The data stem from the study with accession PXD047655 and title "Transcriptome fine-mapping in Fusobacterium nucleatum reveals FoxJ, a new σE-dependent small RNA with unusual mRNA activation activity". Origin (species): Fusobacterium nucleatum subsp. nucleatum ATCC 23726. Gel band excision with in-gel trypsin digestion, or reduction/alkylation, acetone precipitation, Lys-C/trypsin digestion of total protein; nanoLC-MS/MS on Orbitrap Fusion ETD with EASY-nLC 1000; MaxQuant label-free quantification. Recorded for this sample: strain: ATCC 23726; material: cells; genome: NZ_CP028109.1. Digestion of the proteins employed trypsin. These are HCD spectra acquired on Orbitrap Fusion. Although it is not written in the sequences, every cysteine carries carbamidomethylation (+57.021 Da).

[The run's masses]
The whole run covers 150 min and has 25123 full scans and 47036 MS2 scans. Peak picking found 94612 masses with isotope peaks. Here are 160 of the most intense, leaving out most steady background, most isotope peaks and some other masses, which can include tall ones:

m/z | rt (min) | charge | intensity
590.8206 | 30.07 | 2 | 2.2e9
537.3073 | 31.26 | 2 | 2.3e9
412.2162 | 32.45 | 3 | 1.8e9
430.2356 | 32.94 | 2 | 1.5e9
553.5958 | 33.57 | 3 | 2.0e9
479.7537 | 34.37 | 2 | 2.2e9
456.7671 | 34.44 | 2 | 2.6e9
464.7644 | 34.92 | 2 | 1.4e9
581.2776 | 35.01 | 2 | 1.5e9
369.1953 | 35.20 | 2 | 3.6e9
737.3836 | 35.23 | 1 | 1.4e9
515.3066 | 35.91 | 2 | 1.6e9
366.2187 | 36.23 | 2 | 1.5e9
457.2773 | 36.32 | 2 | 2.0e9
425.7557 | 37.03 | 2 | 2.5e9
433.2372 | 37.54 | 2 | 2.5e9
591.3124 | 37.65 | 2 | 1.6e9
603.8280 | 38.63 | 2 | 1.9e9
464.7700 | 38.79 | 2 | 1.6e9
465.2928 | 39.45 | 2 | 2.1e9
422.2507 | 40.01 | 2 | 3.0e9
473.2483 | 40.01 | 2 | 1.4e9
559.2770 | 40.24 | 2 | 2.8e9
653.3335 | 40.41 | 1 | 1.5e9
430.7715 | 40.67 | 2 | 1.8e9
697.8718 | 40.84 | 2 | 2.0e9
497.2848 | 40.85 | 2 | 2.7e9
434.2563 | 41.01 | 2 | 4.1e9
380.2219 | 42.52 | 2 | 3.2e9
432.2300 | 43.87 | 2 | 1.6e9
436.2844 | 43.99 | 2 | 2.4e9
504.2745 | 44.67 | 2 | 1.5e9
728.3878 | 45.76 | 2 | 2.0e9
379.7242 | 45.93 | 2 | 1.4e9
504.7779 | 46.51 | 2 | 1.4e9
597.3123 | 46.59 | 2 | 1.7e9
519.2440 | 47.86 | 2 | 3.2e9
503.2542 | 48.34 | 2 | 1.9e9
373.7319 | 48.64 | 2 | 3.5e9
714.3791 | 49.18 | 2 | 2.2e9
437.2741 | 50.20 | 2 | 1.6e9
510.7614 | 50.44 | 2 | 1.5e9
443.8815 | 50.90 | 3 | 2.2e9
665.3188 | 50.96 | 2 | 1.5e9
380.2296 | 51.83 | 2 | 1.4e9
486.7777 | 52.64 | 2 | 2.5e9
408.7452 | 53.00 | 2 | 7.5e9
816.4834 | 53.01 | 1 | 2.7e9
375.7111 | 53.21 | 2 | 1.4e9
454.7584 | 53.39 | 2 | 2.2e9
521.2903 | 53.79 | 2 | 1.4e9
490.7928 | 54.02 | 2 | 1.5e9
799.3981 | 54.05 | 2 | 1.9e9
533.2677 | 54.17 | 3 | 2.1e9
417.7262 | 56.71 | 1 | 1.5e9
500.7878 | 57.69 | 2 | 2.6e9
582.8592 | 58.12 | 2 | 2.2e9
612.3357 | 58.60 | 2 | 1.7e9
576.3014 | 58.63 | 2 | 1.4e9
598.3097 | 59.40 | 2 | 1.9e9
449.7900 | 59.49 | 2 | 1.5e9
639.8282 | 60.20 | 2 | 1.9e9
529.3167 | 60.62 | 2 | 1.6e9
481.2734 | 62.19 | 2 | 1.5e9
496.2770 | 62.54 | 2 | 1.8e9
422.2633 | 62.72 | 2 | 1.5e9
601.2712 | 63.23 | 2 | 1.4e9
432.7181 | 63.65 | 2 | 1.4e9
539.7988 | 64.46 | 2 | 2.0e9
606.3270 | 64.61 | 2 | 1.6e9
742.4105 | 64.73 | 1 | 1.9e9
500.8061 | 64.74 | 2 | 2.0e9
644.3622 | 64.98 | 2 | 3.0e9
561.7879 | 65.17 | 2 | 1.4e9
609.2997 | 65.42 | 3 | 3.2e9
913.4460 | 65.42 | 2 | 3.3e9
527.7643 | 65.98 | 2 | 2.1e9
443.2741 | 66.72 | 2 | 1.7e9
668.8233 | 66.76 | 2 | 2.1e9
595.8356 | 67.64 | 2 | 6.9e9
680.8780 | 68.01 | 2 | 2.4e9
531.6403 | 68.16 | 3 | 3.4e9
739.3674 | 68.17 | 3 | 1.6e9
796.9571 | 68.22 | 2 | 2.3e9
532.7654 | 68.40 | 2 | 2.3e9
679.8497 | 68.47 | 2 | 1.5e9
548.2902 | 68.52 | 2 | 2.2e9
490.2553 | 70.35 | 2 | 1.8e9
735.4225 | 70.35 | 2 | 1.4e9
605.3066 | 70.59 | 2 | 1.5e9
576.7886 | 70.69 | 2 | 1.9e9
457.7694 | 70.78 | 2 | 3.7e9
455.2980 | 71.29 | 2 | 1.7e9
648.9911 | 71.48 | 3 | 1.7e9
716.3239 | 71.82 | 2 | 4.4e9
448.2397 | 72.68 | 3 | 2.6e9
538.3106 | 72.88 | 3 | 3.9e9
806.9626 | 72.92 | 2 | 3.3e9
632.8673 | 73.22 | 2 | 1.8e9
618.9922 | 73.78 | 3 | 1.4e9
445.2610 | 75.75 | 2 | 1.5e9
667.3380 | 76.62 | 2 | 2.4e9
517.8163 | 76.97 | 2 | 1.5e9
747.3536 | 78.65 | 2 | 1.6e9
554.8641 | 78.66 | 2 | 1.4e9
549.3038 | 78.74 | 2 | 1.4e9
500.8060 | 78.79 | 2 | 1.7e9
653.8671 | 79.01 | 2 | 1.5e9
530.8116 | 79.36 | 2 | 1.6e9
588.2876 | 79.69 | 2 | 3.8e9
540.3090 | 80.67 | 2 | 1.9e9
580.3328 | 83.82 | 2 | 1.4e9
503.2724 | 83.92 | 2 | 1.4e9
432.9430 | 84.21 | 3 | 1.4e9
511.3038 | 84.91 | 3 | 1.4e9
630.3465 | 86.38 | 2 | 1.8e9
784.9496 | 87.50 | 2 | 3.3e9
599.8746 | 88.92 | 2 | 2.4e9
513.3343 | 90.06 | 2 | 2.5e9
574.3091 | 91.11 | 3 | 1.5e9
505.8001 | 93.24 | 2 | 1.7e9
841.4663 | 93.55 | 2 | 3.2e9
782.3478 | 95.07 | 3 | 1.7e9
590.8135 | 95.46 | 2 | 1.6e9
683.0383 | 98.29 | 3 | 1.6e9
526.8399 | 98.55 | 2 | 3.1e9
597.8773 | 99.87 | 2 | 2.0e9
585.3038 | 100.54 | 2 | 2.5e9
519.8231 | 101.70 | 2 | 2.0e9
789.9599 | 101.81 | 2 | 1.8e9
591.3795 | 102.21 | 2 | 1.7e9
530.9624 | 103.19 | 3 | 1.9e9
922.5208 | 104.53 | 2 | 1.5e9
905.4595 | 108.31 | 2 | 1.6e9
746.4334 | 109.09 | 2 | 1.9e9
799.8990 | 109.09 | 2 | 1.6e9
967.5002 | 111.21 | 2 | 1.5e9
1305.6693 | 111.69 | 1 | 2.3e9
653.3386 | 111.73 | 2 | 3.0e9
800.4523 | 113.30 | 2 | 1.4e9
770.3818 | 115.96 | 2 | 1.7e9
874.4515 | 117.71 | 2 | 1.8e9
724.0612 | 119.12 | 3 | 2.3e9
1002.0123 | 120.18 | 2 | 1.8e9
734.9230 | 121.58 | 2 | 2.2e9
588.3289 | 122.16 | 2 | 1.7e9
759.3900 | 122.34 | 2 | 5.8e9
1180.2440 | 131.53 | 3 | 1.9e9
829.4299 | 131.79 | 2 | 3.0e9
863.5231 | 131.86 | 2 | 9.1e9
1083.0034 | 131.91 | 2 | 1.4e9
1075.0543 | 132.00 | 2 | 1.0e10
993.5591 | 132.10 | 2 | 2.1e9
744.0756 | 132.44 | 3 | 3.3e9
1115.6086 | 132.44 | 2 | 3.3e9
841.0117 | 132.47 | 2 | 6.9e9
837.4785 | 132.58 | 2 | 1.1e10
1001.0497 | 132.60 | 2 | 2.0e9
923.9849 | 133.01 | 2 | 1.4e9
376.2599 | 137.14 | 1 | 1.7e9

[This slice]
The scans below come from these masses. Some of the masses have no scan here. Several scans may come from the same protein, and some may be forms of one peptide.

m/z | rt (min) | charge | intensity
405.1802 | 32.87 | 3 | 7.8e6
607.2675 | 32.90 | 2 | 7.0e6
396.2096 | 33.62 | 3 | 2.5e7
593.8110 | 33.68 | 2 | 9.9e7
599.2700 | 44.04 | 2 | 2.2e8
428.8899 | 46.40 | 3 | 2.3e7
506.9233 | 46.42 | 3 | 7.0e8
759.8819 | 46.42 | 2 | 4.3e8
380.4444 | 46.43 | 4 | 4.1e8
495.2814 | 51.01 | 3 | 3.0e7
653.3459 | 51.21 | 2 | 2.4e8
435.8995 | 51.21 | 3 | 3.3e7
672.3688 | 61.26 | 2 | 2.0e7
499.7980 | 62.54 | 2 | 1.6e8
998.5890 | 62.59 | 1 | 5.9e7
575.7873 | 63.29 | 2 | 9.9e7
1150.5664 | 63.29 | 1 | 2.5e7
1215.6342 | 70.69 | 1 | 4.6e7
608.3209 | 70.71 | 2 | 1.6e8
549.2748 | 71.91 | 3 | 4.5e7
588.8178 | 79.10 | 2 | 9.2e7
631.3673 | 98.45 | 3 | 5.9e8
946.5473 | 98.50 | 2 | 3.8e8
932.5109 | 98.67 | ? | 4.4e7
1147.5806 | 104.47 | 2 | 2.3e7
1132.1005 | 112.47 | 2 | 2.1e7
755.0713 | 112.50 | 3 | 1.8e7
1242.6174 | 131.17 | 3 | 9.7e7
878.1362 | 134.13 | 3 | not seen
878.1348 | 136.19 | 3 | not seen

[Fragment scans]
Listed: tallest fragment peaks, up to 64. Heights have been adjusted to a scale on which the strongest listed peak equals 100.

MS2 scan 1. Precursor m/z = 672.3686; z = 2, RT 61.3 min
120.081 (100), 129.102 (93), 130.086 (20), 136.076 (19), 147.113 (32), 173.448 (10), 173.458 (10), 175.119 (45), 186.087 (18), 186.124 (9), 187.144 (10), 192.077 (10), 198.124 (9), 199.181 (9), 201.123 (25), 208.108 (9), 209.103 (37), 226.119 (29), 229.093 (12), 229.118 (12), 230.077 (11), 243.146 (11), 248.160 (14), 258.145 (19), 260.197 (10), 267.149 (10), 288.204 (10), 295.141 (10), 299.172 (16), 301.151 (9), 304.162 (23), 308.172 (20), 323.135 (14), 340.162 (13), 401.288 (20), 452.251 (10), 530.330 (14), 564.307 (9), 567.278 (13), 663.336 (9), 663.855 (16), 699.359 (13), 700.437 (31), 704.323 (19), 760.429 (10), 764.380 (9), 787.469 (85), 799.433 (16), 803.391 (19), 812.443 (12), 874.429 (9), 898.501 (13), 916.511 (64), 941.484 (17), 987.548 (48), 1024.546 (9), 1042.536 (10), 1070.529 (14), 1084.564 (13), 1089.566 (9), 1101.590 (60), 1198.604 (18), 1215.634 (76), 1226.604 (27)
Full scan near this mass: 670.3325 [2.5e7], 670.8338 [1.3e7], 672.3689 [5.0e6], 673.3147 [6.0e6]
Suggested sequence: KNNAESGIELLR (confidence 0.99)
From: Cell division protein FtsZ (ftsZ, D5RBA6)
Explained peaks: 175.119 (y1) | 186.087 (int(NA)) | 226.119 (b2-NH3) | 229.093 (int(NN)) | 243.146 (b2) | 258.145 (int(SGI)) | 288.204 (y2) | 340.162 (b3-NH3) | 401.288 (y3) | 530.330 (y4) | 663.855 (p-NH3^2) | 700.437 (y6) | 787.469 (y7) | 898.501 (y8-H2O) | 916.511 (y8) | 987.548 (y9) | 1084.564 (y10-NH3) | 1101.590 (y10) | 1198.604 (y11-NH3) | 1215.634 (y11)

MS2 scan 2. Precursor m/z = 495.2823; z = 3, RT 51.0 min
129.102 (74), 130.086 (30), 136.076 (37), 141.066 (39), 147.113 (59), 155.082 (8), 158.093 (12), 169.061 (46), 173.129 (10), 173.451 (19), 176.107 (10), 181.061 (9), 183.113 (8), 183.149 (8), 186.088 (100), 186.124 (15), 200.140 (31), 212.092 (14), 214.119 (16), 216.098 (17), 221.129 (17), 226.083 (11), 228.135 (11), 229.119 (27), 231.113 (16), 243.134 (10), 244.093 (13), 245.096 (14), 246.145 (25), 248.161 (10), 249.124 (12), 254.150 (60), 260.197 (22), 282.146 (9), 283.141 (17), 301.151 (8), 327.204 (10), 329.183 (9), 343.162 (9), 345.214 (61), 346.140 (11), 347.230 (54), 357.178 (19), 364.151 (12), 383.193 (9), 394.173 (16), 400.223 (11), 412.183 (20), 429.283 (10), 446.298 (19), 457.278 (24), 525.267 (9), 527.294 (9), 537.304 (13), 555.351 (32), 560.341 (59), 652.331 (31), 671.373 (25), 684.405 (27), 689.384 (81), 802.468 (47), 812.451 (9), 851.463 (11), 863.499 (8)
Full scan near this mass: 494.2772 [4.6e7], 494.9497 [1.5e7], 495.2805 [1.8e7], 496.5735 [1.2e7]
Suggested sequence: KSGAIVAGPM[Oxidation]PLPTK at M+1 (confidence 0.85); else something else (confidence 0.15)
From: Small ribosomal subunit protein uS10 (rpsJ, Q8RIF4)
Explained peaks: 129.102 (y1-H2O) | 130.086 (y1-NH3) | 147.113 (y1) | 248.161 (y2) | 327.204 (y3-H2O) | 345.214 (y3) | 400.223 (y7^2) | 429.283 (a5) | 457.278 (b5) | 555.351 (y5) | 684.405 (b8) | 863.499 (y9-CH4SO)

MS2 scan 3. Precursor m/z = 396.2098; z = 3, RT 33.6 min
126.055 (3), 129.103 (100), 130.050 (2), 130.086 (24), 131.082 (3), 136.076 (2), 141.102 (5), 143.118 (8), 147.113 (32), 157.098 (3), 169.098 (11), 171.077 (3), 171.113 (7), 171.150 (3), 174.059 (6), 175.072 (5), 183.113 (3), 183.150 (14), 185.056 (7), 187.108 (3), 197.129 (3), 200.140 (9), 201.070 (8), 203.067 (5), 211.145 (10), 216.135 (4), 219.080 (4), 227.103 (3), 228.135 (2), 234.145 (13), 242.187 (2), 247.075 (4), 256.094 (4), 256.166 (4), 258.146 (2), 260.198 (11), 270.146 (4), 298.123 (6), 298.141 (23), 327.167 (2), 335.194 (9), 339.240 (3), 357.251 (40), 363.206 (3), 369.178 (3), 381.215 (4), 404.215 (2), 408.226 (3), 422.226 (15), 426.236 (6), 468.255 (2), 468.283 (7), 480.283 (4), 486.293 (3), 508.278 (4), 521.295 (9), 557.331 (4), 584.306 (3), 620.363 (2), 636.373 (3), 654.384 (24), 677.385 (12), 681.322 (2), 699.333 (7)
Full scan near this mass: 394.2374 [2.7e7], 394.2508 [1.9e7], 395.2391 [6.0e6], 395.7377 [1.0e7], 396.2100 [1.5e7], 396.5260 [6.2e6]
Suggested sequence: MDSAKPAEPLK (confidence 0.99)
From: Cell division protein FtsZ (ftsZ, D5RBA6)
Explained peaks: 129.103 (y1-H2O) | 130.086 (y1-NH3) | 147.113 (y1) | 219.080 (a2) | 242.187 (y2-H2O) | 247.075 (b2) | 260.198 (y2) | 298.141 (int(PAE)) | 339.240 (y3-H2O) | 357.251 (y3) | 426.236 (int(KPAE)) | 468.283 (y4-H2O) | 486.293 (y4) | 508.278 (int(PAEPL)) | 557.331 (y5) | 636.373 (y6-H2O) | 654.384 (y6)

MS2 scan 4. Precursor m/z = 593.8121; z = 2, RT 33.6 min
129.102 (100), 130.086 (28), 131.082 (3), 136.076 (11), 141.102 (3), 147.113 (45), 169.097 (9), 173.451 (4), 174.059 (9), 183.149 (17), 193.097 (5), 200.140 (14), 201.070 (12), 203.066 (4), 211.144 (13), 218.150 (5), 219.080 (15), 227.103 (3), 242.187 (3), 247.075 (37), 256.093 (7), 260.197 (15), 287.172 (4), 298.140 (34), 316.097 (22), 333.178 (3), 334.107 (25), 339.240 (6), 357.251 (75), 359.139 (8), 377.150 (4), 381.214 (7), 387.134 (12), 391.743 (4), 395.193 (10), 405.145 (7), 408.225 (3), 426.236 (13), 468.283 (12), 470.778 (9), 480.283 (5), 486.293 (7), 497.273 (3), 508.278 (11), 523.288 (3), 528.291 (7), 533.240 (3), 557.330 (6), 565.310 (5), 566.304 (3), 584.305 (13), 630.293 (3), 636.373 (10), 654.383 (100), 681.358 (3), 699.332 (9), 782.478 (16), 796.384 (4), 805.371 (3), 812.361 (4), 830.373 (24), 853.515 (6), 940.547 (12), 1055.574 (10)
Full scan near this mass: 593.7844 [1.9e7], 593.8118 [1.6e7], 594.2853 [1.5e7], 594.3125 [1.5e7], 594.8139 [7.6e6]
The same neutral mass as scan 3, at another charge and at about the same time. The peaks in common include that scan's b2, y1, y2, y3, y4, y5 and y6.
Suggested sequence: MDSAKPAEPLK (confidence 0.99)
From: Cell division protein FtsZ (ftsZ, D5RBA6)
Explained peaks: 129.102 (y1-H2O) | 130.086 (y1-NH3) | 141.102 (int(PA-CO)) | 147.113 (y1) | 169.097 (int(PA)) | 183.149 (int(PL-CO)) | 200.140 (int(AK)) | 203.066 (int(DS)) | 211.144 (int(PL)) | 219.080 (a2) | 227.103 (int(EP)) | 242.187 (y2-H2O) | 247.075 (b2) | 260.197 (y2) | 287.172 (int(SAK)) | 298.140 (int(PAE)) | 316.097 (b3-H2O) | 334.107 (b3) | 339.240 (y3-H2O) | 357.251 (y3) | 377.150 (a4) | 387.134 (b4-H2O) | 391.743 (y7^2) | 395.193 (int(PAEP)) | 405.145 (b4) | 426.236 (int(KPAE)) | 468.283 (y4-H2O) | 470.778 (y9^2) | 486.293 (y4) | 508.278 (int(PAEPL)) | 528.291 (y10^2) | 533.240 (b5) | 557.330 (y5) | 630.293 (b6) | 636.373 (y6-H2O) | 654.383 (y6) | 782.478 (y7) | 812.361 (b8-H2O) | 830.373 (b8) | 853.515 (y8) | 940.547 (y9) | 1055.574 (y10)

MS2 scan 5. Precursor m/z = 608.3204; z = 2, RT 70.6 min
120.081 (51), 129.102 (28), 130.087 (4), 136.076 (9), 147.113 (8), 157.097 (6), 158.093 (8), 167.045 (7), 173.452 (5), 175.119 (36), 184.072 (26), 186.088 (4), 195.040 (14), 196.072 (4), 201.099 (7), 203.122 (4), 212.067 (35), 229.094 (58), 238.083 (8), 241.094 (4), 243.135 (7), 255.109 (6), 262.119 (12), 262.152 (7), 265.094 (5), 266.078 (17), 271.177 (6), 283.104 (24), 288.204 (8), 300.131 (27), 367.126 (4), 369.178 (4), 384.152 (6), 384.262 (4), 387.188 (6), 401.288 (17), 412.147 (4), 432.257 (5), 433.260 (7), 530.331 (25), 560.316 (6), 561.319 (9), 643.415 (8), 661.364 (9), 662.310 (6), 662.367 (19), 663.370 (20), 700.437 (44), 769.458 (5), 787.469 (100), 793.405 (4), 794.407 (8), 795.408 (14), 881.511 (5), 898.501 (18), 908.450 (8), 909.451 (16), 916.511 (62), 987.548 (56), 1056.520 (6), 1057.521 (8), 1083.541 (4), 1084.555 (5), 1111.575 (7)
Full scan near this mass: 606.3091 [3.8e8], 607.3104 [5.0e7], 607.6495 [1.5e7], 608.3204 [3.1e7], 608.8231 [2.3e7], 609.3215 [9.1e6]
Relative to scan 1, this peptide measures about 128.10 Da lighter. Shared peaks include that scan's y1, y2, y3, y4, y6, y7, y8 and y9.
Suggested sequence: NNAESGIELLR (confidence 0.99)
From: Cell division protein FtsZ (ftsZ, D5RBA6)
Explained peaks: 158.093 (y1-NH3) | 175.119 (y1) | 186.088 (int(NA)) | 201.099 (a2) | 212.067 (b2-NH3) | 229.094 (b2) | 243.135 (int(IE)) | 271.177 (y2-NH3) | 283.104 (b3-NH3) | 288.204 (y2) | 300.131 (b3) | 384.262 (y3-NH3) | 387.188 (int(ESGI)) | 401.288 (y3) | 412.147 (b4-NH3) | 530.331 (y4) | 643.415 (y5) | 700.437 (y6) | 769.458 (y7-H2O) | 787.469 (y7) | 898.501 (y8-H2O) | 916.511 (y8) | 987.548 (y9)

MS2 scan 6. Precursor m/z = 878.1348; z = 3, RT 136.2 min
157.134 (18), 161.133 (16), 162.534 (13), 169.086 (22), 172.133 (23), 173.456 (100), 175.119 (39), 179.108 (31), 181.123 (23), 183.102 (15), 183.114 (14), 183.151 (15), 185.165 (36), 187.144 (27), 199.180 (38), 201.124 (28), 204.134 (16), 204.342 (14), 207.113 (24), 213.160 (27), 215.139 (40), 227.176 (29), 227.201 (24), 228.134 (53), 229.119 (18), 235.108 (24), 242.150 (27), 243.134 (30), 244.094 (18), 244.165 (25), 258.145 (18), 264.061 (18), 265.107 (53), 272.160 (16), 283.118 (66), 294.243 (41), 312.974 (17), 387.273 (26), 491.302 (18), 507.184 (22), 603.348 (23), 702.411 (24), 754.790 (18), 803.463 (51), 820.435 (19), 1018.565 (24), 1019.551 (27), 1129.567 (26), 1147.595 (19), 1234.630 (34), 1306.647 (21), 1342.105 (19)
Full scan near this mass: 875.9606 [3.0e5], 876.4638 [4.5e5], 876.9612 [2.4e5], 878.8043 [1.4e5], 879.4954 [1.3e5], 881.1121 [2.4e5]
Suggested sequence: ILINLMTSQDVGLSESQTVTDVIR (confidence 0.90)
From: Cell division protein FtsZ (ftsZ, D5RBA6)
Explained peaks: 175.119 (y1) | 199.180 (a2) | 227.176 (b2) | 258.145 (int(GLS)) | 387.273 (y3) | 603.348 (y5) | 702.411 (y6) | 803.463 (y7) | 1018.565 (y9) | 1147.595 (y10) | 1234.630 (y11)

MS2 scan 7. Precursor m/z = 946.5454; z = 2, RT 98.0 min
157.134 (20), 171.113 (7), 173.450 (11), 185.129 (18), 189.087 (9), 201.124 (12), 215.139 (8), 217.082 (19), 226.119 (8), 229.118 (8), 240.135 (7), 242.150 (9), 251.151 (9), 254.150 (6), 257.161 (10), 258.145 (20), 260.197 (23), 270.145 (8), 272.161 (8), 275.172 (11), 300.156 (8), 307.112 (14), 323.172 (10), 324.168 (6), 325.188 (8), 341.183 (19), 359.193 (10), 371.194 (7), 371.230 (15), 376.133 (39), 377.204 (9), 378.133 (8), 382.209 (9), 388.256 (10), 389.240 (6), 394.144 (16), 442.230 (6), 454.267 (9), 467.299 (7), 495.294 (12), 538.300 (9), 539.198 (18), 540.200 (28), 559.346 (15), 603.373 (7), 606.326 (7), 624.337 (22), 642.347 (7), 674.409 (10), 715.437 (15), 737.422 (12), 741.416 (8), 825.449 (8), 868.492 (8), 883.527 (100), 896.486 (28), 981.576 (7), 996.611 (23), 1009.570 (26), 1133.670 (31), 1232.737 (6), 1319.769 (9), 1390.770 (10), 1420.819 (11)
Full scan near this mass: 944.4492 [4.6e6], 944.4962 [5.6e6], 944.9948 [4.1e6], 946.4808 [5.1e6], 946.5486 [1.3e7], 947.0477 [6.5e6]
Suggested sequence: AISSLTSVHLPAGVGIEIK (confidence 0.99)
From: Small ribosomal subunit protein uS10 (rpsJ, Q8RIF4)
Explained peaks: 157.134 (a2) | 171.113 (int(GI)) | 185.129 (b2) | 189.087 (int(TS)) | 201.124 (int(IS)) | 215.139 (int(LT)) | 226.119 (int(PAG)) | 251.151 (int(HL)) | 254.150 (b3-H2O) | 260.197 (y2) | 272.161 (b3) | 300.156 (int(GIE)) | 324.168 (int(SVH)) | 325.188 (int(PAGV)) | 341.183 (b4-H2O) | 359.193 (b4) | 371.230 (y3-H2O) | 382.209 (int(PAGVG)) | 389.240 (y3) | 454.267 (b5-H2O) | 495.294 (int(PAGVGI)) | 559.346 (y5) | 642.347 (b7-H2O) | 715.437 (y7) | 741.416 (b8-H2O) | 868.492 (a9) | 883.527 (y9) | 896.486 (b9) | 981.576 (a10) | 996.611 (y10) | 1009.570 (b10) | 1133.670 (y11) | 1232.737 (y12) | 1319.769 (y13) | 1390.770 (b15) | 1420.819 (y14)

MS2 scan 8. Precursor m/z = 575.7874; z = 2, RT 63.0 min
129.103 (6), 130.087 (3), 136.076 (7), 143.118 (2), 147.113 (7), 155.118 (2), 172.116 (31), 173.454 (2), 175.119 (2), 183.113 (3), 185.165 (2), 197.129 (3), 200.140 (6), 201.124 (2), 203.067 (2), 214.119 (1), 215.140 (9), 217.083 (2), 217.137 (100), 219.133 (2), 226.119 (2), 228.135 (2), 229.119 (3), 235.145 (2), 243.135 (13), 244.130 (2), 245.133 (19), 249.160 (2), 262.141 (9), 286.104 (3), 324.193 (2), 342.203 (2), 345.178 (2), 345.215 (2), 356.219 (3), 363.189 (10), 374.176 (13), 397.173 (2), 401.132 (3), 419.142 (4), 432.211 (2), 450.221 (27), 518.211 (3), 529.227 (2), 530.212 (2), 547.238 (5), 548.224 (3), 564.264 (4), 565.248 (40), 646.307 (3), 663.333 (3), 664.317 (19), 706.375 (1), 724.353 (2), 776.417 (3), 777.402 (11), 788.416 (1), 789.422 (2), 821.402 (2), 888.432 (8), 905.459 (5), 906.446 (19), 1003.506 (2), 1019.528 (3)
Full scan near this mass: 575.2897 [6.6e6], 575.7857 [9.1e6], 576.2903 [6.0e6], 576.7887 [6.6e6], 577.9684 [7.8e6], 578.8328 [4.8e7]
Suggested sequence: MIELVN[Deamidated]STDK (confidence 0.98)
From: Small ribosomal subunit protein uS10 (rpsJ, Q8RIF4)
Explained peaks: 129.103 (y1-H2O) | 130.087 (y1-NH3) | 147.113 (y1) | 203.067 (int(N[Deamidated]S)) | 215.140 (int(IE-CO)) | 217.083 (int(TD)) | 217.137 (a2) | 243.135 (int(IE)) | 244.130 (y2-H2O) | 245.133 (b2) | 262.141 (y2) | 324.193 (int(ELV-H2O)) | 342.203 (int(ELV)) | 345.178 (y3-H2O) | 356.219 (int(IEL)) | 363.189 (y3) | 374.176 (b3) | 419.142 (int(N[Deamidated]STD)) | 432.211 (y4-H2O) | 450.221 (y4) | 547.238 (y5-H2O) | 548.224 (y5-NH3) | 565.248 (y5) | 646.307 (y6-H2O) | 664.317 (y6) | 777.402 (y7) | 888.432 (y8-H2O) | 906.446 (y8) | 1019.528 (y9)

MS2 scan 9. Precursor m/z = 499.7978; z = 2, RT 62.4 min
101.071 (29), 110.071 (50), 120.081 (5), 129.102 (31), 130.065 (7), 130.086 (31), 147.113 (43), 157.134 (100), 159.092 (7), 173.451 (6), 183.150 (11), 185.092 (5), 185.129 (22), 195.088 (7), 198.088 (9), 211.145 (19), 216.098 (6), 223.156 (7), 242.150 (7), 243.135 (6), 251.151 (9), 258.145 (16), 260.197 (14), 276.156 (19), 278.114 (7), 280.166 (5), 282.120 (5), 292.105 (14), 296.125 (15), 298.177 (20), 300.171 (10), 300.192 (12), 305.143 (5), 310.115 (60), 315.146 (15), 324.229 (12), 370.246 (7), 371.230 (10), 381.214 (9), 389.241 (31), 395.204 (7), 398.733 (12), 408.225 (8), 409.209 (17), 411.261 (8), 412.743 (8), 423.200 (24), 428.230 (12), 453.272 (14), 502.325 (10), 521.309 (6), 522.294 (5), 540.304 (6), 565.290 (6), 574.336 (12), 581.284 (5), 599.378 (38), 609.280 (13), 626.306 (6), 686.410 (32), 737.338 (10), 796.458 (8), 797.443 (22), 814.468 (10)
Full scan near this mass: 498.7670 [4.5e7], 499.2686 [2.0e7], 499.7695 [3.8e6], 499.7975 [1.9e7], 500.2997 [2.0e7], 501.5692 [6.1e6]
Suggested sequence: ALQSPLLEK (confidence 0.99)
From: Cell division protein FtsZ (ftsZ, D5RBA6)
Explained peaks: 101.071 (imm Q) | 129.102 (y1-H2O) | 130.086 (y1-NH3) | 147.113 (y1) | 157.134 (a2) | 183.150 (int(PL-CO)) | 185.092 (int(SP)) | 185.129 (b2) | 198.088 (int(QS-H2O)) | 211.145 (int(PL)) | 216.098 (int(QS)) | 242.150 (int(LQ)) | 243.135 (int(LE)) | 258.145 (y2-H2O) | 276.156 (y2) | 280.166 (int(SPL-H2O)) | 298.177 (int(SPL)) | 300.192 (y5^2) | 324.229 (int(PLL)) | 371.230 (y3-H2O) | 389.241 (y3) | 398.733 (y7-H2O^2) | 411.261 (int(SPLL)) | 453.272 (int(PLLE)) | 502.325 (y4) | 599.378 (y5) | 686.410 (y6) | 796.458 (y7-H2O) | 797.443 (y7-NH3) | 814.468 (y7)
Likely co-fragmented peptide: DGHLWQIK, charge 2, m/z 498.77; its peaks: 260.197 (y2) | 310.115 (b3) | 423.200 (b4) | 574.336 (y4) | 609.280 (b5) | 737.338 (b6)

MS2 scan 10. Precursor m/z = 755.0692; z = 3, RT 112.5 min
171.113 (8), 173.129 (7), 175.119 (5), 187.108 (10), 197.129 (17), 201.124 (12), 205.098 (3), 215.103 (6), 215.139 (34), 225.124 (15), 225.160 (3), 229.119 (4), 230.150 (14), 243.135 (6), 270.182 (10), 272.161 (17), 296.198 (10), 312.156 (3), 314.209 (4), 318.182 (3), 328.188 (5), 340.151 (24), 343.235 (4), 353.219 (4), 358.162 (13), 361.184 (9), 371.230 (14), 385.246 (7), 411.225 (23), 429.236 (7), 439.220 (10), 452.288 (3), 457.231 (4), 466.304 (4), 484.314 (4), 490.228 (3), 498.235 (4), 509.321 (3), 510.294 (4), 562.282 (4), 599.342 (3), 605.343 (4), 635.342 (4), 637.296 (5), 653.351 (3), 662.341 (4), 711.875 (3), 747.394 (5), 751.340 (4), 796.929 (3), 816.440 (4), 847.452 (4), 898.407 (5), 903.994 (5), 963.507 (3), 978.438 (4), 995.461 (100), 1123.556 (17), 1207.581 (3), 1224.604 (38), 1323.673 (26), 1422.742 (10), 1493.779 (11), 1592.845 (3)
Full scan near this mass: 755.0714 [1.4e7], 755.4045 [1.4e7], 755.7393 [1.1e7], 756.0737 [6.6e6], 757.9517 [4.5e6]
Suggested sequence: ELDVLTVAVVTKPFNFEGER (confidence 0.99)
From: Cell division protein FtsZ (ftsZ, D5RBA6)
Explained peaks: 171.113 (int(VA)) | 173.129 (int(TV-CO)) | 175.119 (y1) | 187.108 (int(DV-CO)) | 201.124 (int(TV)) | 215.103 (int(DV)) | 215.139 (a2) | 225.124 (b2-H2O) | 229.119 (int(LD)) | 230.150 (int(TK)) | 243.135 (b2) | 270.182 (int(VAV)) | 272.161 (int(TVA)) | 296.198 (int(VLT-H2O)) | 314.209 (int(VLT)) | 328.188 (int(LDV)) | 340.151 (b3-H2O) | 358.162 (b3) | 361.184 (y3) | 371.230 (int(TVAV)) | 385.246 (int(LTVA)) | 429.236 (a4) | 439.220 (b4-H2O) | 457.231 (b4) | 490.228 (y4) | 498.235 (y8^2) | 562.282 (y9^2) | 637.296 (y5) | 653.351 (b6-H2O) | 662.341 (y11^2) | 711.875 (y12^2) | 747.394 (y13^2) | 751.340 (y6) | 796.929 (y14^2) | 847.452 (y15^2) | 898.407 (y7) | 903.994 (y16^2) | 978.438 (y8-NH3) | 995.461 (y8) | 1123.556 (y9) | 1207.581 (y10-NH3) | 1224.604 (y10) | 1323.673 (y11) | 1422.742 (y12) | 1493.779 (y13) | 1592.845 (y14)

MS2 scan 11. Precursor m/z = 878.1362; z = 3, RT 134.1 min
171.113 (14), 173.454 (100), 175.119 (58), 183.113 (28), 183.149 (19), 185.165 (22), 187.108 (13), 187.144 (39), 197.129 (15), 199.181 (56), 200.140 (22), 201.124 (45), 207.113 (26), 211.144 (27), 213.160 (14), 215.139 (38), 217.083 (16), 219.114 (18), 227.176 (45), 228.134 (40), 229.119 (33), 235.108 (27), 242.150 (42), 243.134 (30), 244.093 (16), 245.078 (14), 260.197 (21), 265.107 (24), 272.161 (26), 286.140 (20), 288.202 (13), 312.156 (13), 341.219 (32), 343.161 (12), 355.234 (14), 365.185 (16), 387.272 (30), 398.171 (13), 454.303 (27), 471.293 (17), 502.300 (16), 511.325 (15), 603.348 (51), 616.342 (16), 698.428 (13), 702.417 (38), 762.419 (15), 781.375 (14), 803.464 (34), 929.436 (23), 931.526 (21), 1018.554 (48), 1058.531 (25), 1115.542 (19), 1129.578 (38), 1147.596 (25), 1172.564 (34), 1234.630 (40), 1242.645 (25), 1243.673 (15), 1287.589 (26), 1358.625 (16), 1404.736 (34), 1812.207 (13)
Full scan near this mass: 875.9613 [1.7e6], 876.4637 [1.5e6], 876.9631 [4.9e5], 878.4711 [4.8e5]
Same precursor as scan 6, but 2 min earlier. The peaks in common include scan 6's y1, y3, y5, y6, y7, y9, y10 and y11.
Suggested sequence: ILINLMTSQDVGLSESQTVTDVIR (confidence 0.99)
From: Cell division protein FtsZ (ftsZ, D5RBA6)
Explained peaks: 175.119 (y1) | 199.181 (a2) | 227.176 (b2) | 288.202 (y2) | 341.219 (int(LIN)) | 343.161 (int(QDV)) | 387.272 (y3) | 454.303 (b4) | 502.300 (y4) | 603.348 (y5) | 698.428 (b6) | 702.417 (y6) | 803.464 (y7) | 931.526 (y8) | 1018.554 (y9) | 1147.596 (y10) | 1234.630 (y11) | 1404.736 (y13)

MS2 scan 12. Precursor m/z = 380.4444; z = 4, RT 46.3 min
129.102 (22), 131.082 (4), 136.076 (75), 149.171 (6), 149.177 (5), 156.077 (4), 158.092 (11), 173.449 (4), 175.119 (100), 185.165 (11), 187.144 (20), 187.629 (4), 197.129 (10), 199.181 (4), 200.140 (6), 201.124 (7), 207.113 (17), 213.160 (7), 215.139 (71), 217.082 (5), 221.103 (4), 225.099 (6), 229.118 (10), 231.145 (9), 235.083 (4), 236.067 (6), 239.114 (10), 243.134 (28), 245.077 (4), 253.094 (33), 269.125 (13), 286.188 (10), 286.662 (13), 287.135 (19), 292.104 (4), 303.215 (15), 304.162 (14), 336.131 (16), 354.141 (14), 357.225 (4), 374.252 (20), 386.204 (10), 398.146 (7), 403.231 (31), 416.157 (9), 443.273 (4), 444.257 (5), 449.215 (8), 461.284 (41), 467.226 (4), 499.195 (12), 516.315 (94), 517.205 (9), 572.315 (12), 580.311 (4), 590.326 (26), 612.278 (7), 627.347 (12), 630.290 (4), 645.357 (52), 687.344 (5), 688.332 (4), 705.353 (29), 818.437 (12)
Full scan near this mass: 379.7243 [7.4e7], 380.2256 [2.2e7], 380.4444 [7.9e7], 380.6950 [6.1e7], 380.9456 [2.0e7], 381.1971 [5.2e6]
Suggested sequence: AYDHTLLDESAKR (confidence 0.99)
From: Small ribosomal subunit protein uS10 (rpsJ, Q8RIF4)
Explained peaks: 136.076 (imm Y) | 158.092 (y1-NH3) | 175.119 (y1) | 187.629 (y3^2) | 207.113 (a2) | 231.145 (y4^2) | 286.188 (y2-NH3) | 286.662 (y5-H2O^2) | 303.215 (y2) | 336.131 (int(DHT-H2O)) | 354.141 (int(DHT)) | 357.225 (y3-NH3) | 374.252 (y3) | 416.157 (int(YDH)) | 443.273 (y4-H2O) | 444.257 (y4-NH3) | 461.284 (y4) | 467.226 (int(DHTL)) | 517.205 (int(YDHT)) | 572.315 (y5-H2O) | 590.326 (y5) | 687.344 (y6-H2O) | 688.332 (y6-NH3) | 705.353 (y6) | 818.437 (y7)

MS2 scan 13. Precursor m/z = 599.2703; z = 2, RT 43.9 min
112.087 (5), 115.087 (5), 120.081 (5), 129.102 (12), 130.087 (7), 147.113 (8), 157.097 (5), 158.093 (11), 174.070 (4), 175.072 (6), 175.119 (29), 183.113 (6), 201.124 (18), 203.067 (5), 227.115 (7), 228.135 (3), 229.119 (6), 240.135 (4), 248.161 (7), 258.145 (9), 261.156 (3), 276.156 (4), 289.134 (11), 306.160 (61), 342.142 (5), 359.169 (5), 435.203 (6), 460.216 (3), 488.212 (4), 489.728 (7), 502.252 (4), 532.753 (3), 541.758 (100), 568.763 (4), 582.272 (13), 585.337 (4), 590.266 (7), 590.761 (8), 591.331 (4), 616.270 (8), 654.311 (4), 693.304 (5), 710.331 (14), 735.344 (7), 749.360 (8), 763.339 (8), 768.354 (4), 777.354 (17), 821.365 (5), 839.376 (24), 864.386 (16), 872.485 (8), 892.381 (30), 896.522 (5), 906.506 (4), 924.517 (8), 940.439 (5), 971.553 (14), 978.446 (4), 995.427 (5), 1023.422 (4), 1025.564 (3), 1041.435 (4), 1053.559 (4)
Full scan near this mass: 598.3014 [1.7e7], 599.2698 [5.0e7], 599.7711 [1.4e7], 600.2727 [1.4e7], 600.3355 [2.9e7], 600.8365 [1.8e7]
Suggested sequence: DSREQFEMR (confidence 0.99)
From: Small ribosomal subunit protein uS10 (rpsJ, Q8RIF4)
Explained peaks: 112.087 (imm R-NH3) | 120.081 (imm F) | 158.093 (y1-NH3) | 175.072 (a2) | 175.119 (y1) | 203.067 (b2) | 289.134 (y2-NH3) | 306.160 (y2) | 342.142 (b3-NH3) | 359.169 (b3) | 435.203 (y3) | 460.216 (a4) | 488.212 (b4) | 489.728 (y7-NH3^2) | 532.753 (y8-H2O^2) | 541.758 (y8^2) | 582.272 (y4) | 590.266 (p-H2O^2) | 590.761 (p-NH3^2) | 616.270 (b5) | 693.304 (y5-NH3) | 710.331 (y5) | 735.344 (a6) | 763.339 (b6) | 821.365 (y6-H2O) | 839.376 (y6) | 864.386 (a7) | 892.381 (b7) | 978.446 (y7-NH3) | 995.427 (a8) | 1023.422 (b8)

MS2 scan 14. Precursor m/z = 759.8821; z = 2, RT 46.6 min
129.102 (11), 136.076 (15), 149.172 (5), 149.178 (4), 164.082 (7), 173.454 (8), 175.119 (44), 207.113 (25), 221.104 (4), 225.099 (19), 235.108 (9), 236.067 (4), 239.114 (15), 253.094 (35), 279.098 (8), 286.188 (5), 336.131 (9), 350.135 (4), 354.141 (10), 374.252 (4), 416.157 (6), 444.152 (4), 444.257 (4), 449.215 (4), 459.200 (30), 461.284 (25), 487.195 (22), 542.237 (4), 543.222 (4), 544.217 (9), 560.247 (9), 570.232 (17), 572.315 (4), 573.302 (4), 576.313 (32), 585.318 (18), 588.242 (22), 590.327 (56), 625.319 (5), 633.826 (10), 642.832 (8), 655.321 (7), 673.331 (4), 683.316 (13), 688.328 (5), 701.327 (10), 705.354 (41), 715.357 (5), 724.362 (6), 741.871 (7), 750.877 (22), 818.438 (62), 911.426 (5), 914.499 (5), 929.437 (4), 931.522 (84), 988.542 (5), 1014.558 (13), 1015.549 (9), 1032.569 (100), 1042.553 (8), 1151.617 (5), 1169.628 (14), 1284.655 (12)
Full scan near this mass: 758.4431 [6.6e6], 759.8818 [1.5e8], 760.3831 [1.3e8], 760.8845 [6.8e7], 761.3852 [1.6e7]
The same neutral mass as scan 12, in a different charge state and at about the same time. Recurring here: that scan's y1, y3, y4, y5, y6 and y7.
Suggested sequence: AYDHTLLDESAKR (confidence 0.99)
From: Small ribosomal subunit protein uS10 (rpsJ, Q8RIF4)
Explained peaks: 136.076 (imm Y) | 175.119 (y1) | 207.113 (a2) | 221.104 (int(HT-H2O)) | 225.099 (int(DH-CO)) | 235.108 (b2) | 239.114 (int(HT)) | 253.094 (int(DH)) | 279.098 (int(YD)) | 286.188 (y2-NH3) | 336.131 (int(DHT-H2O)) | 350.135 (b3) | 354.141 (int(DHT)) | 374.252 (y3) | 416.157 (int(YDH)) | 444.257 (y4-NH3) | 459.200 (a4) | 461.284 (y4) | 487.195 (b4) | 560.247 (a5) | 570.232 (b5-H2O) | 572.315 (y5-H2O) | 573.302 (y5-NH3) | 576.313 (y10-H2O^2) | 585.318 (y10^2) | 588.242 (b5) | 590.327 (y5) | 633.826 (y11-H2O^2) | 642.832 (y11^2) | 673.331 (a6) | 683.316 (b6-H2O) | 688.328 (y6-NH3) | 701.327 (b6) | 705.354 (y6) | 715.357 (y12-H2O^2) | 724.362 (y12^2) | 750.877 (p-H2O^2) | 818.438 (y7) | 911.426 (b8-H2O) | 914.499 (y8-NH3) | 929.437 (b8) | 931.522 (y8) | 1014.558 (y9-H2O) | 1015.549 (y9-NH3) | 1032.569 (y9) | 1151.617 (y10-H2O) | 1169.628 (y10) | 1284.655 (y11)

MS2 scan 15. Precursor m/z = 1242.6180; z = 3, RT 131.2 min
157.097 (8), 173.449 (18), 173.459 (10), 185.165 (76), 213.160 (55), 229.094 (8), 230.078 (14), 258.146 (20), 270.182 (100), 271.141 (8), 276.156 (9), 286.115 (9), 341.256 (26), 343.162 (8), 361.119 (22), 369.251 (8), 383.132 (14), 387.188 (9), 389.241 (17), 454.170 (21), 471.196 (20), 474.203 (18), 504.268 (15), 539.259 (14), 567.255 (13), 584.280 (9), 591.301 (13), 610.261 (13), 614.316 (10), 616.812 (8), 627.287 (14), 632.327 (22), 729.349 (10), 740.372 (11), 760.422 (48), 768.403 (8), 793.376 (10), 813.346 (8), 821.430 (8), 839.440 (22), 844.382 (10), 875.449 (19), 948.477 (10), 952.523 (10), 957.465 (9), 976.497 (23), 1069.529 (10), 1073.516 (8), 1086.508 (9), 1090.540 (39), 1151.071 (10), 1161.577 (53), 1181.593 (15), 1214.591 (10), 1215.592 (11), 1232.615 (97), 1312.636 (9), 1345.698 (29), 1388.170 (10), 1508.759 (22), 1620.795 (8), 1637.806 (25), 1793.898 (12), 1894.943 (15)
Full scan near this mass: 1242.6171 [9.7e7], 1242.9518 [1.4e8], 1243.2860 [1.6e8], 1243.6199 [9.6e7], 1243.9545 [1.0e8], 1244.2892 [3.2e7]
Suggested sequence: VIGVGGGGGNAINDMLYSGVTGVEYIAANTDKQDLEK (confidence 0.99)
From: Cell division protein FtsZ (ftsZ, D5RBA6)
Explained peaks: 157.097 (int(GV)) | 185.165 (a2) | 213.160 (b2) | 229.094 (int(GGN)) | 230.078 (int(ND)) | 258.146 (y2-H2O) | 270.182 (b3) | 271.141 (int(GVGG)) | 276.156 (y2) | 286.115 (int(GGGN)) | 341.256 (a4) | 343.162 (int(IND)) | 361.119 (int(NDM)) | 369.251 (b4) | 387.188 (int(TGVE)) | 389.241 (y3) | 474.203 (int(INDM)) | 504.268 (y4) | 614.316 (y5-H2O) | 616.812 (y11^2) | 632.327 (y5) | 760.422 (y6) | 768.403 (b10) | 821.430 (b11-H2O) | 839.440 (b11) | 875.449 (y7) | 952.523 (b12) | 976.497 (y8) | 1069.529 (y20^2) | 1073.516 (y9-NH3) | 1090.540 (y9) | 1151.071 (y21^2) | 1161.577 (y10) | 1181.593 (b14) | 1215.592 (y11-NH3) | 1232.615 (y11) | 1312.636 (b15) | 1345.698 (y12) | 1508.759 (y13) | 1637.806 (y14) | 1793.898 (y16) | 1894.943 (y17)

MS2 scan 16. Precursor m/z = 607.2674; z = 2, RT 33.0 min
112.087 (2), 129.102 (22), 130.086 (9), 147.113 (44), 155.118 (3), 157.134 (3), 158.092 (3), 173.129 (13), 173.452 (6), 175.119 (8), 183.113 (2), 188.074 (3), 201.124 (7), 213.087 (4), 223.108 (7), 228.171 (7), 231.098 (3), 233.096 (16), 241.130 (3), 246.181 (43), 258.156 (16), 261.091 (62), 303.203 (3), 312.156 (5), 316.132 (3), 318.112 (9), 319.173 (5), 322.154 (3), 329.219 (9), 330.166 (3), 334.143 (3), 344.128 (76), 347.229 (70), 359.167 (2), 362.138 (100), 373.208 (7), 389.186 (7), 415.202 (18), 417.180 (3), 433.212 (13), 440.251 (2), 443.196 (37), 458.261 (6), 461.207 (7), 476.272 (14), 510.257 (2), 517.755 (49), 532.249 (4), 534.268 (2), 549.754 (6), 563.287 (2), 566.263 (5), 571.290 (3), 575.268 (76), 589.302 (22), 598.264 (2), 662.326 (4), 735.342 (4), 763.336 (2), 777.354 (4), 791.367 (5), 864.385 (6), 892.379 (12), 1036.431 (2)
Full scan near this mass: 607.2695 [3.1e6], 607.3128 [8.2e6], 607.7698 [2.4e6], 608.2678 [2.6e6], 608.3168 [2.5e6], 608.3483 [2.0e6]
Compared with scan 13, this peptide measures about 15.99 Da heavier. Recurring here: scan 13's b3, b6, b7 and y1. Shifted by that mass, divided by the ion's charge: scan 13's y2 to 322.154, y4 to 598.264, y8^2 to 549.754.
Suggested sequence: DSREQFEM[Oxidation]R (confidence 0.90)
From: Small ribosomal subunit protein uS10 (rpsJ, Q8RIF4)
Explained peaks: 112.087 (imm R-NH3) | 158.092 (y1-NH3) | 175.119 (y1) | 258.156 (y2-CH4SO) | 322.154 (y2) | 359.167 (b3) | 517.755 (y8-CH4SO^2) | 534.268 (y4-CH4SO) | 549.754 (y8^2) | 575.268 (p-CH4SO^2) | 598.264 (y4) | 662.326 (y5-CH4SO) | 735.342 (a6) | 763.336 (b6) | 791.367 (y6-CH4SO) | 864.385 (a7) | 892.379 (b7)

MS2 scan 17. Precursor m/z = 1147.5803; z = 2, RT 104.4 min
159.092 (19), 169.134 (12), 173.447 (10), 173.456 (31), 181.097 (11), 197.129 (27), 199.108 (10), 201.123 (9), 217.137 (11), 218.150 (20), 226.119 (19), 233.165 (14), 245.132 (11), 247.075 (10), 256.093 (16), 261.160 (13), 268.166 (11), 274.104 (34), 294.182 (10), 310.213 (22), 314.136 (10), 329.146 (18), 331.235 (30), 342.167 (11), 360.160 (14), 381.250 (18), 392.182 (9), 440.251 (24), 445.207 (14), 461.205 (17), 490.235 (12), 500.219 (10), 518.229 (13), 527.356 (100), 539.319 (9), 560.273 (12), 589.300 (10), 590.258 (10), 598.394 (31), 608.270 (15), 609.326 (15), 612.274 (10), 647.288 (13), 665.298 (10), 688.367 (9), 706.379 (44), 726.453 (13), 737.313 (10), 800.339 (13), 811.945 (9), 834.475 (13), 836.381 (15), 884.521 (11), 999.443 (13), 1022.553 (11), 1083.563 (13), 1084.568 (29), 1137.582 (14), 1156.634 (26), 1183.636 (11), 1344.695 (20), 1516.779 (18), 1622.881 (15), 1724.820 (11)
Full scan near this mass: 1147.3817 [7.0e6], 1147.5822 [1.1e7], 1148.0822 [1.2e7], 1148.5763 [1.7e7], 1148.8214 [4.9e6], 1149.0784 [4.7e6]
Suggested sequence: GTDMLFITAGMGGGTGTGAAPVIAK (confidence 0.99)
From: Cell division protein FtsZ (ftsZ, D5RBA6)
Explained peaks: 201.123 (y2-NH3) | 218.150 (y2) | 256.093 (b3-H2O) | 268.166 (int(APV)) | 274.104 (b3) | 310.213 (int(PVI)) | 331.235 (y3) | 360.160 (int(DML)) | 381.250 (int(APVI)) | 461.205 (int(TDML)) | 490.235 (a5) | 500.219 (b5-H2O) | 518.229 (b5) | 527.356 (y5) | 598.394 (y6) | 647.288 (b6-H2O) | 665.298 (b6) | 726.453 (y8) | 884.521 (y10) | 1156.634 (y14) | 1344.695 (y16) | 1516.779 (y18)

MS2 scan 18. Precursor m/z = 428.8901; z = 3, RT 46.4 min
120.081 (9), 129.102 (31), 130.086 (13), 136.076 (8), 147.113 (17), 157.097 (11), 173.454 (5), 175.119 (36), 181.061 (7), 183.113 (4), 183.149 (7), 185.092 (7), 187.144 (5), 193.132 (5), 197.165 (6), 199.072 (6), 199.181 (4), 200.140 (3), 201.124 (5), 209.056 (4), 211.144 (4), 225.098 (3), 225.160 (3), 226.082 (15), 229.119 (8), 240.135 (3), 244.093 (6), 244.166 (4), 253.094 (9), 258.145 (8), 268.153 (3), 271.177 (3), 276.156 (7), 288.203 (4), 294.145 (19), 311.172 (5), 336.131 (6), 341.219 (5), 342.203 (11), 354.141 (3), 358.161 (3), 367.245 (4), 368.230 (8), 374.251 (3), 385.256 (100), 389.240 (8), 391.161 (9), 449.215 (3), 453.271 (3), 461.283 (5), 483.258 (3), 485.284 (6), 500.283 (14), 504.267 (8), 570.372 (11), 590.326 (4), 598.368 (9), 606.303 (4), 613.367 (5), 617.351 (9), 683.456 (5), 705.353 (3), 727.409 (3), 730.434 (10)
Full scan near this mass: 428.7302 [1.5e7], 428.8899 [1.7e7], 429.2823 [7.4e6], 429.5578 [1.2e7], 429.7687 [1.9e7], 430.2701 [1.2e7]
Against scan 12, this peptide measures about 234.10 Da lighter. The two peak together, so the shorter may have broken off the longer in the ion source. The peaks in common include scan 12's y1, y3, y4, y5 and y6.
Suggested sequence: DHTLLDESAKR (confidence 0.90)
From: Small ribosomal subunit protein uS10 (rpsJ, Q8RIF4)
Explained peaks: 175.119 (y1) | 225.098 (a2) | 253.094 (b2) | 336.131 (b3-H2O) | 354.141 (b3) | 374.251 (y3) | 449.215 (b4-H2O) | 461.283 (y4) | 590.326 (y5) | 705.353 (y6)

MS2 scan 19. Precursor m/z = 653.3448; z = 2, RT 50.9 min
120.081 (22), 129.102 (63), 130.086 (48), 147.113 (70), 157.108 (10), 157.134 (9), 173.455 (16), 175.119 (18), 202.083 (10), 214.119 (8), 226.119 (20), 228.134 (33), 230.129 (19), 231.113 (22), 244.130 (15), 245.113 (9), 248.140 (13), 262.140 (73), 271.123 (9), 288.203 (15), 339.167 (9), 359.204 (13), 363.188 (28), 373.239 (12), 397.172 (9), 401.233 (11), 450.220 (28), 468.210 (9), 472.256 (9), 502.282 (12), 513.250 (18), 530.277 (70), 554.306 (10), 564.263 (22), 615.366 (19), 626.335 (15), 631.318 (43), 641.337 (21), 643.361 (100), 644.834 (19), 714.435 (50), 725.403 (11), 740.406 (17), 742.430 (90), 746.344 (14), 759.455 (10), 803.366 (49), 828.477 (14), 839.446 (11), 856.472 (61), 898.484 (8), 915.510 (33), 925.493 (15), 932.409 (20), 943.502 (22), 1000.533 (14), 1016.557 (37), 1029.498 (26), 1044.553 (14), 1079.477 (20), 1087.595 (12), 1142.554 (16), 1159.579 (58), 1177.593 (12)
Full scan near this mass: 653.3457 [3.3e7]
Relative to scan 8, this peptide measures about 155.11 Da heavier. Shared peaks include that scan's y1, y2, y3 and y4.
Suggested sequence: RMIELVNSTDK (confidence 0.99)
From: Small ribosomal subunit protein uS10 (rpsJ, Q8RIF4)
Explained peaks: 129.102 (y1-H2O) | 130.086 (y1-NH3) | 147.113 (y1) | 202.083 (int(NS)) | 214.119 (int(VN)) | 244.130 (y2-H2O) | 245.113 (y2-NH3) | 262.140 (y2) | 271.123 (b2-NH3) | 363.188 (y3) | 373.239 (a3) | 401.233 (b3) | 450.220 (y4) | 472.256 (b8^2) | 502.282 (a4) | 513.250 (b4-NH3) | 530.277 (b4) | 564.263 (y5) | 615.366 (a5) | 626.335 (b5-NH3) | 643.361 (b5) | 644.834 (p-NH3^2) | 714.435 (a6) | 725.403 (b6-NH3) | 742.430 (b6) | 828.477 (a7) | 839.446 (b7-NH3) | 856.472 (b7) | 915.510 (a8) | 925.493 (b8-H2O) | 943.502 (b8) | 1000.533 (y9-H2O) | 1016.557 (a9) | 1044.553 (b9) | 1142.554 (b10-NH3) | 1159.579 (b10)

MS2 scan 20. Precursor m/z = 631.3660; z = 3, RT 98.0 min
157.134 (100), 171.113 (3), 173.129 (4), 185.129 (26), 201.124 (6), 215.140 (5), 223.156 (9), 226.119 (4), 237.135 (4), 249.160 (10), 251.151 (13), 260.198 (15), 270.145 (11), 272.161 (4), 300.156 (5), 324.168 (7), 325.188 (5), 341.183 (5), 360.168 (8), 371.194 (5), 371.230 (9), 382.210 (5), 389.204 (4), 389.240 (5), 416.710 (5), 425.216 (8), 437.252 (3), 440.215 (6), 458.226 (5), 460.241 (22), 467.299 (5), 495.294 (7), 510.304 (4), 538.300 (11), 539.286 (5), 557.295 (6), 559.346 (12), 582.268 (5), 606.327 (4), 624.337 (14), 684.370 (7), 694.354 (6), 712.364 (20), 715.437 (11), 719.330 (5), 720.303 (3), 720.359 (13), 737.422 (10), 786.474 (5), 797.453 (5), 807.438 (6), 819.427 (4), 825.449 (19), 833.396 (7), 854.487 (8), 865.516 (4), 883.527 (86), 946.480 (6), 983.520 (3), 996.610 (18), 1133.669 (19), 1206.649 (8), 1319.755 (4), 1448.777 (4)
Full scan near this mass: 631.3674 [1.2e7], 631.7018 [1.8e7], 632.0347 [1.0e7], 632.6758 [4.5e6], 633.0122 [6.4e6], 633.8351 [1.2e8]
The same neutral mass as scan 7, at another charge and at about the same time. The peaks in common include scan 7's b3, y2, y3, y5, y7, y9, y10 and y11.
Suggested sequence: AISSLTSVHLPAGVGIEIK (confidence 0.99)
From: Small ribosomal subunit protein uS10 (rpsJ, Q8RIF4)
Explained peaks: 157.134 (a2) | 171.113 (int(GI)) | 173.129 (int(IS-CO)) | 185.129 (b2) | 201.124 (int(IS)) | 215.140 (int(LT)) | 223.156 (int(HL-CO)) | 226.119 (int(PAG)) | 237.135 (int(VH)) | 251.151 (int(HL)) | 260.198 (y2) | 272.161 (b3) | 300.156 (int(GIE)) | 324.168 (int(SVH)) | 325.188 (int(PAGV)) | 341.183 (b4-H2O) | 371.230 (y3-H2O) | 382.210 (int(PAGVG)) | 389.204 (int(SSLT)) | 389.240 (y3) | 425.216 (int(TSVH)) | 437.252 (int(SVHL)) | 495.294 (int(PAGVGI)) | 559.346 (y5) | 715.437 (y7) | 786.474 (y8) | 854.487 (y17^2) | 865.516 (y9-H2O) | 883.527 (y9) | 996.610 (y10) | 1133.669 (y11)

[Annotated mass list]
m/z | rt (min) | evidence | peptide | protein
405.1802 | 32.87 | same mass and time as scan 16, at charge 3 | DSREQFEM[Oxidation]R | rpsJ
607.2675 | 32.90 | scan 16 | DSREQFEM[Oxidation]R | rpsJ
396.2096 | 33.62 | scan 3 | MDSAKPAEPLK | ftsZ
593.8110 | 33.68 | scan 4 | MDSAKPAEPLK | ftsZ
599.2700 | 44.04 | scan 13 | DSREQFEMR | rpsJ
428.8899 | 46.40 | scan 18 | DHTLLDESAKR | rpsJ
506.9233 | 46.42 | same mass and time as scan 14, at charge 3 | AYDHTLLDESAKR | rpsJ
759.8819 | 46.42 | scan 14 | AYDHTLLDESAKR | rpsJ
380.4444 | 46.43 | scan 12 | AYDHTLLDESAKR | rpsJ
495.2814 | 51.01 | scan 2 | KSGAIVAGPM[Oxidation]PLPTK at M+1 | rpsJ
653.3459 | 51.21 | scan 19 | RMIELVNSTDK | rpsJ
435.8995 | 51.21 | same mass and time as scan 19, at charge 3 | RMIELVNSTDK | rpsJ
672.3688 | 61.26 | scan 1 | KNNAESGIELLR | ftsZ
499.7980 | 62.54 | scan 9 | ALQSPLLEK | ftsZ
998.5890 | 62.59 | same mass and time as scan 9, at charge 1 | ALQSPLLEK | ftsZ
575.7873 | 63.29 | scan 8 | MIELVN[Deamidated]STDK | rpsJ
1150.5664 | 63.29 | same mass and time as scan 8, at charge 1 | MIELVN[Deamidated]STDK | rpsJ
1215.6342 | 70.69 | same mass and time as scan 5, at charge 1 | NNAESGIELLR | ftsZ
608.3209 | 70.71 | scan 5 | NNAESGIELLR | ftsZ
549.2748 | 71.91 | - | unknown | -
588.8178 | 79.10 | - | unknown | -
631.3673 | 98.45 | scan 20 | AISSLTSVHLPAGVGIEIK | rpsJ
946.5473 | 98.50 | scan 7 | AISSLTSVHLPAGVGIEIK | rpsJ
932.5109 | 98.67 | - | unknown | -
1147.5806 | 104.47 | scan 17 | GTDMLFITAGMGGGTGTGAAPVIAK | ftsZ
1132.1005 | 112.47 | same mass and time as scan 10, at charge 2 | ELDVLTVAVVTKPFNFEGER | ftsZ
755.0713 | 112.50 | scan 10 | ELDVLTVAVVTKPFNFEGER | ftsZ
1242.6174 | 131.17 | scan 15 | VIGVGGGGGNAINDMLYSGVTGVEYIAANTDKQDLEK | ftsZ
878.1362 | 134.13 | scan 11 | ILINLMTSQDVGLSESQTVTDVIR | ftsZ
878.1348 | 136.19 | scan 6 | ILINLMTSQDVGLSESQTVTDVIR | ftsZ

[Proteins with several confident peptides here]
- Scans 1, 3, 4, 5, 6, 9, 10, 11, 15 and 17: 8 peptides of Cell division protein FtsZ (ftsZ, D5RBA6). These scans cover residues 13-49, 92-116, 120-139, 141-152, 241-249, 257-280 and 327-337 of its 360 residues.
- Scans 2, 7, 8, 12, 13, 14, 16, 18, 19 and 20: 7 peptides of Small ribosomal subunit protein uS10 (rpsJ, Q8RIF4). These scans cover residues 12-24, 31-45, 60-68 and 72-101 of its 103 residues.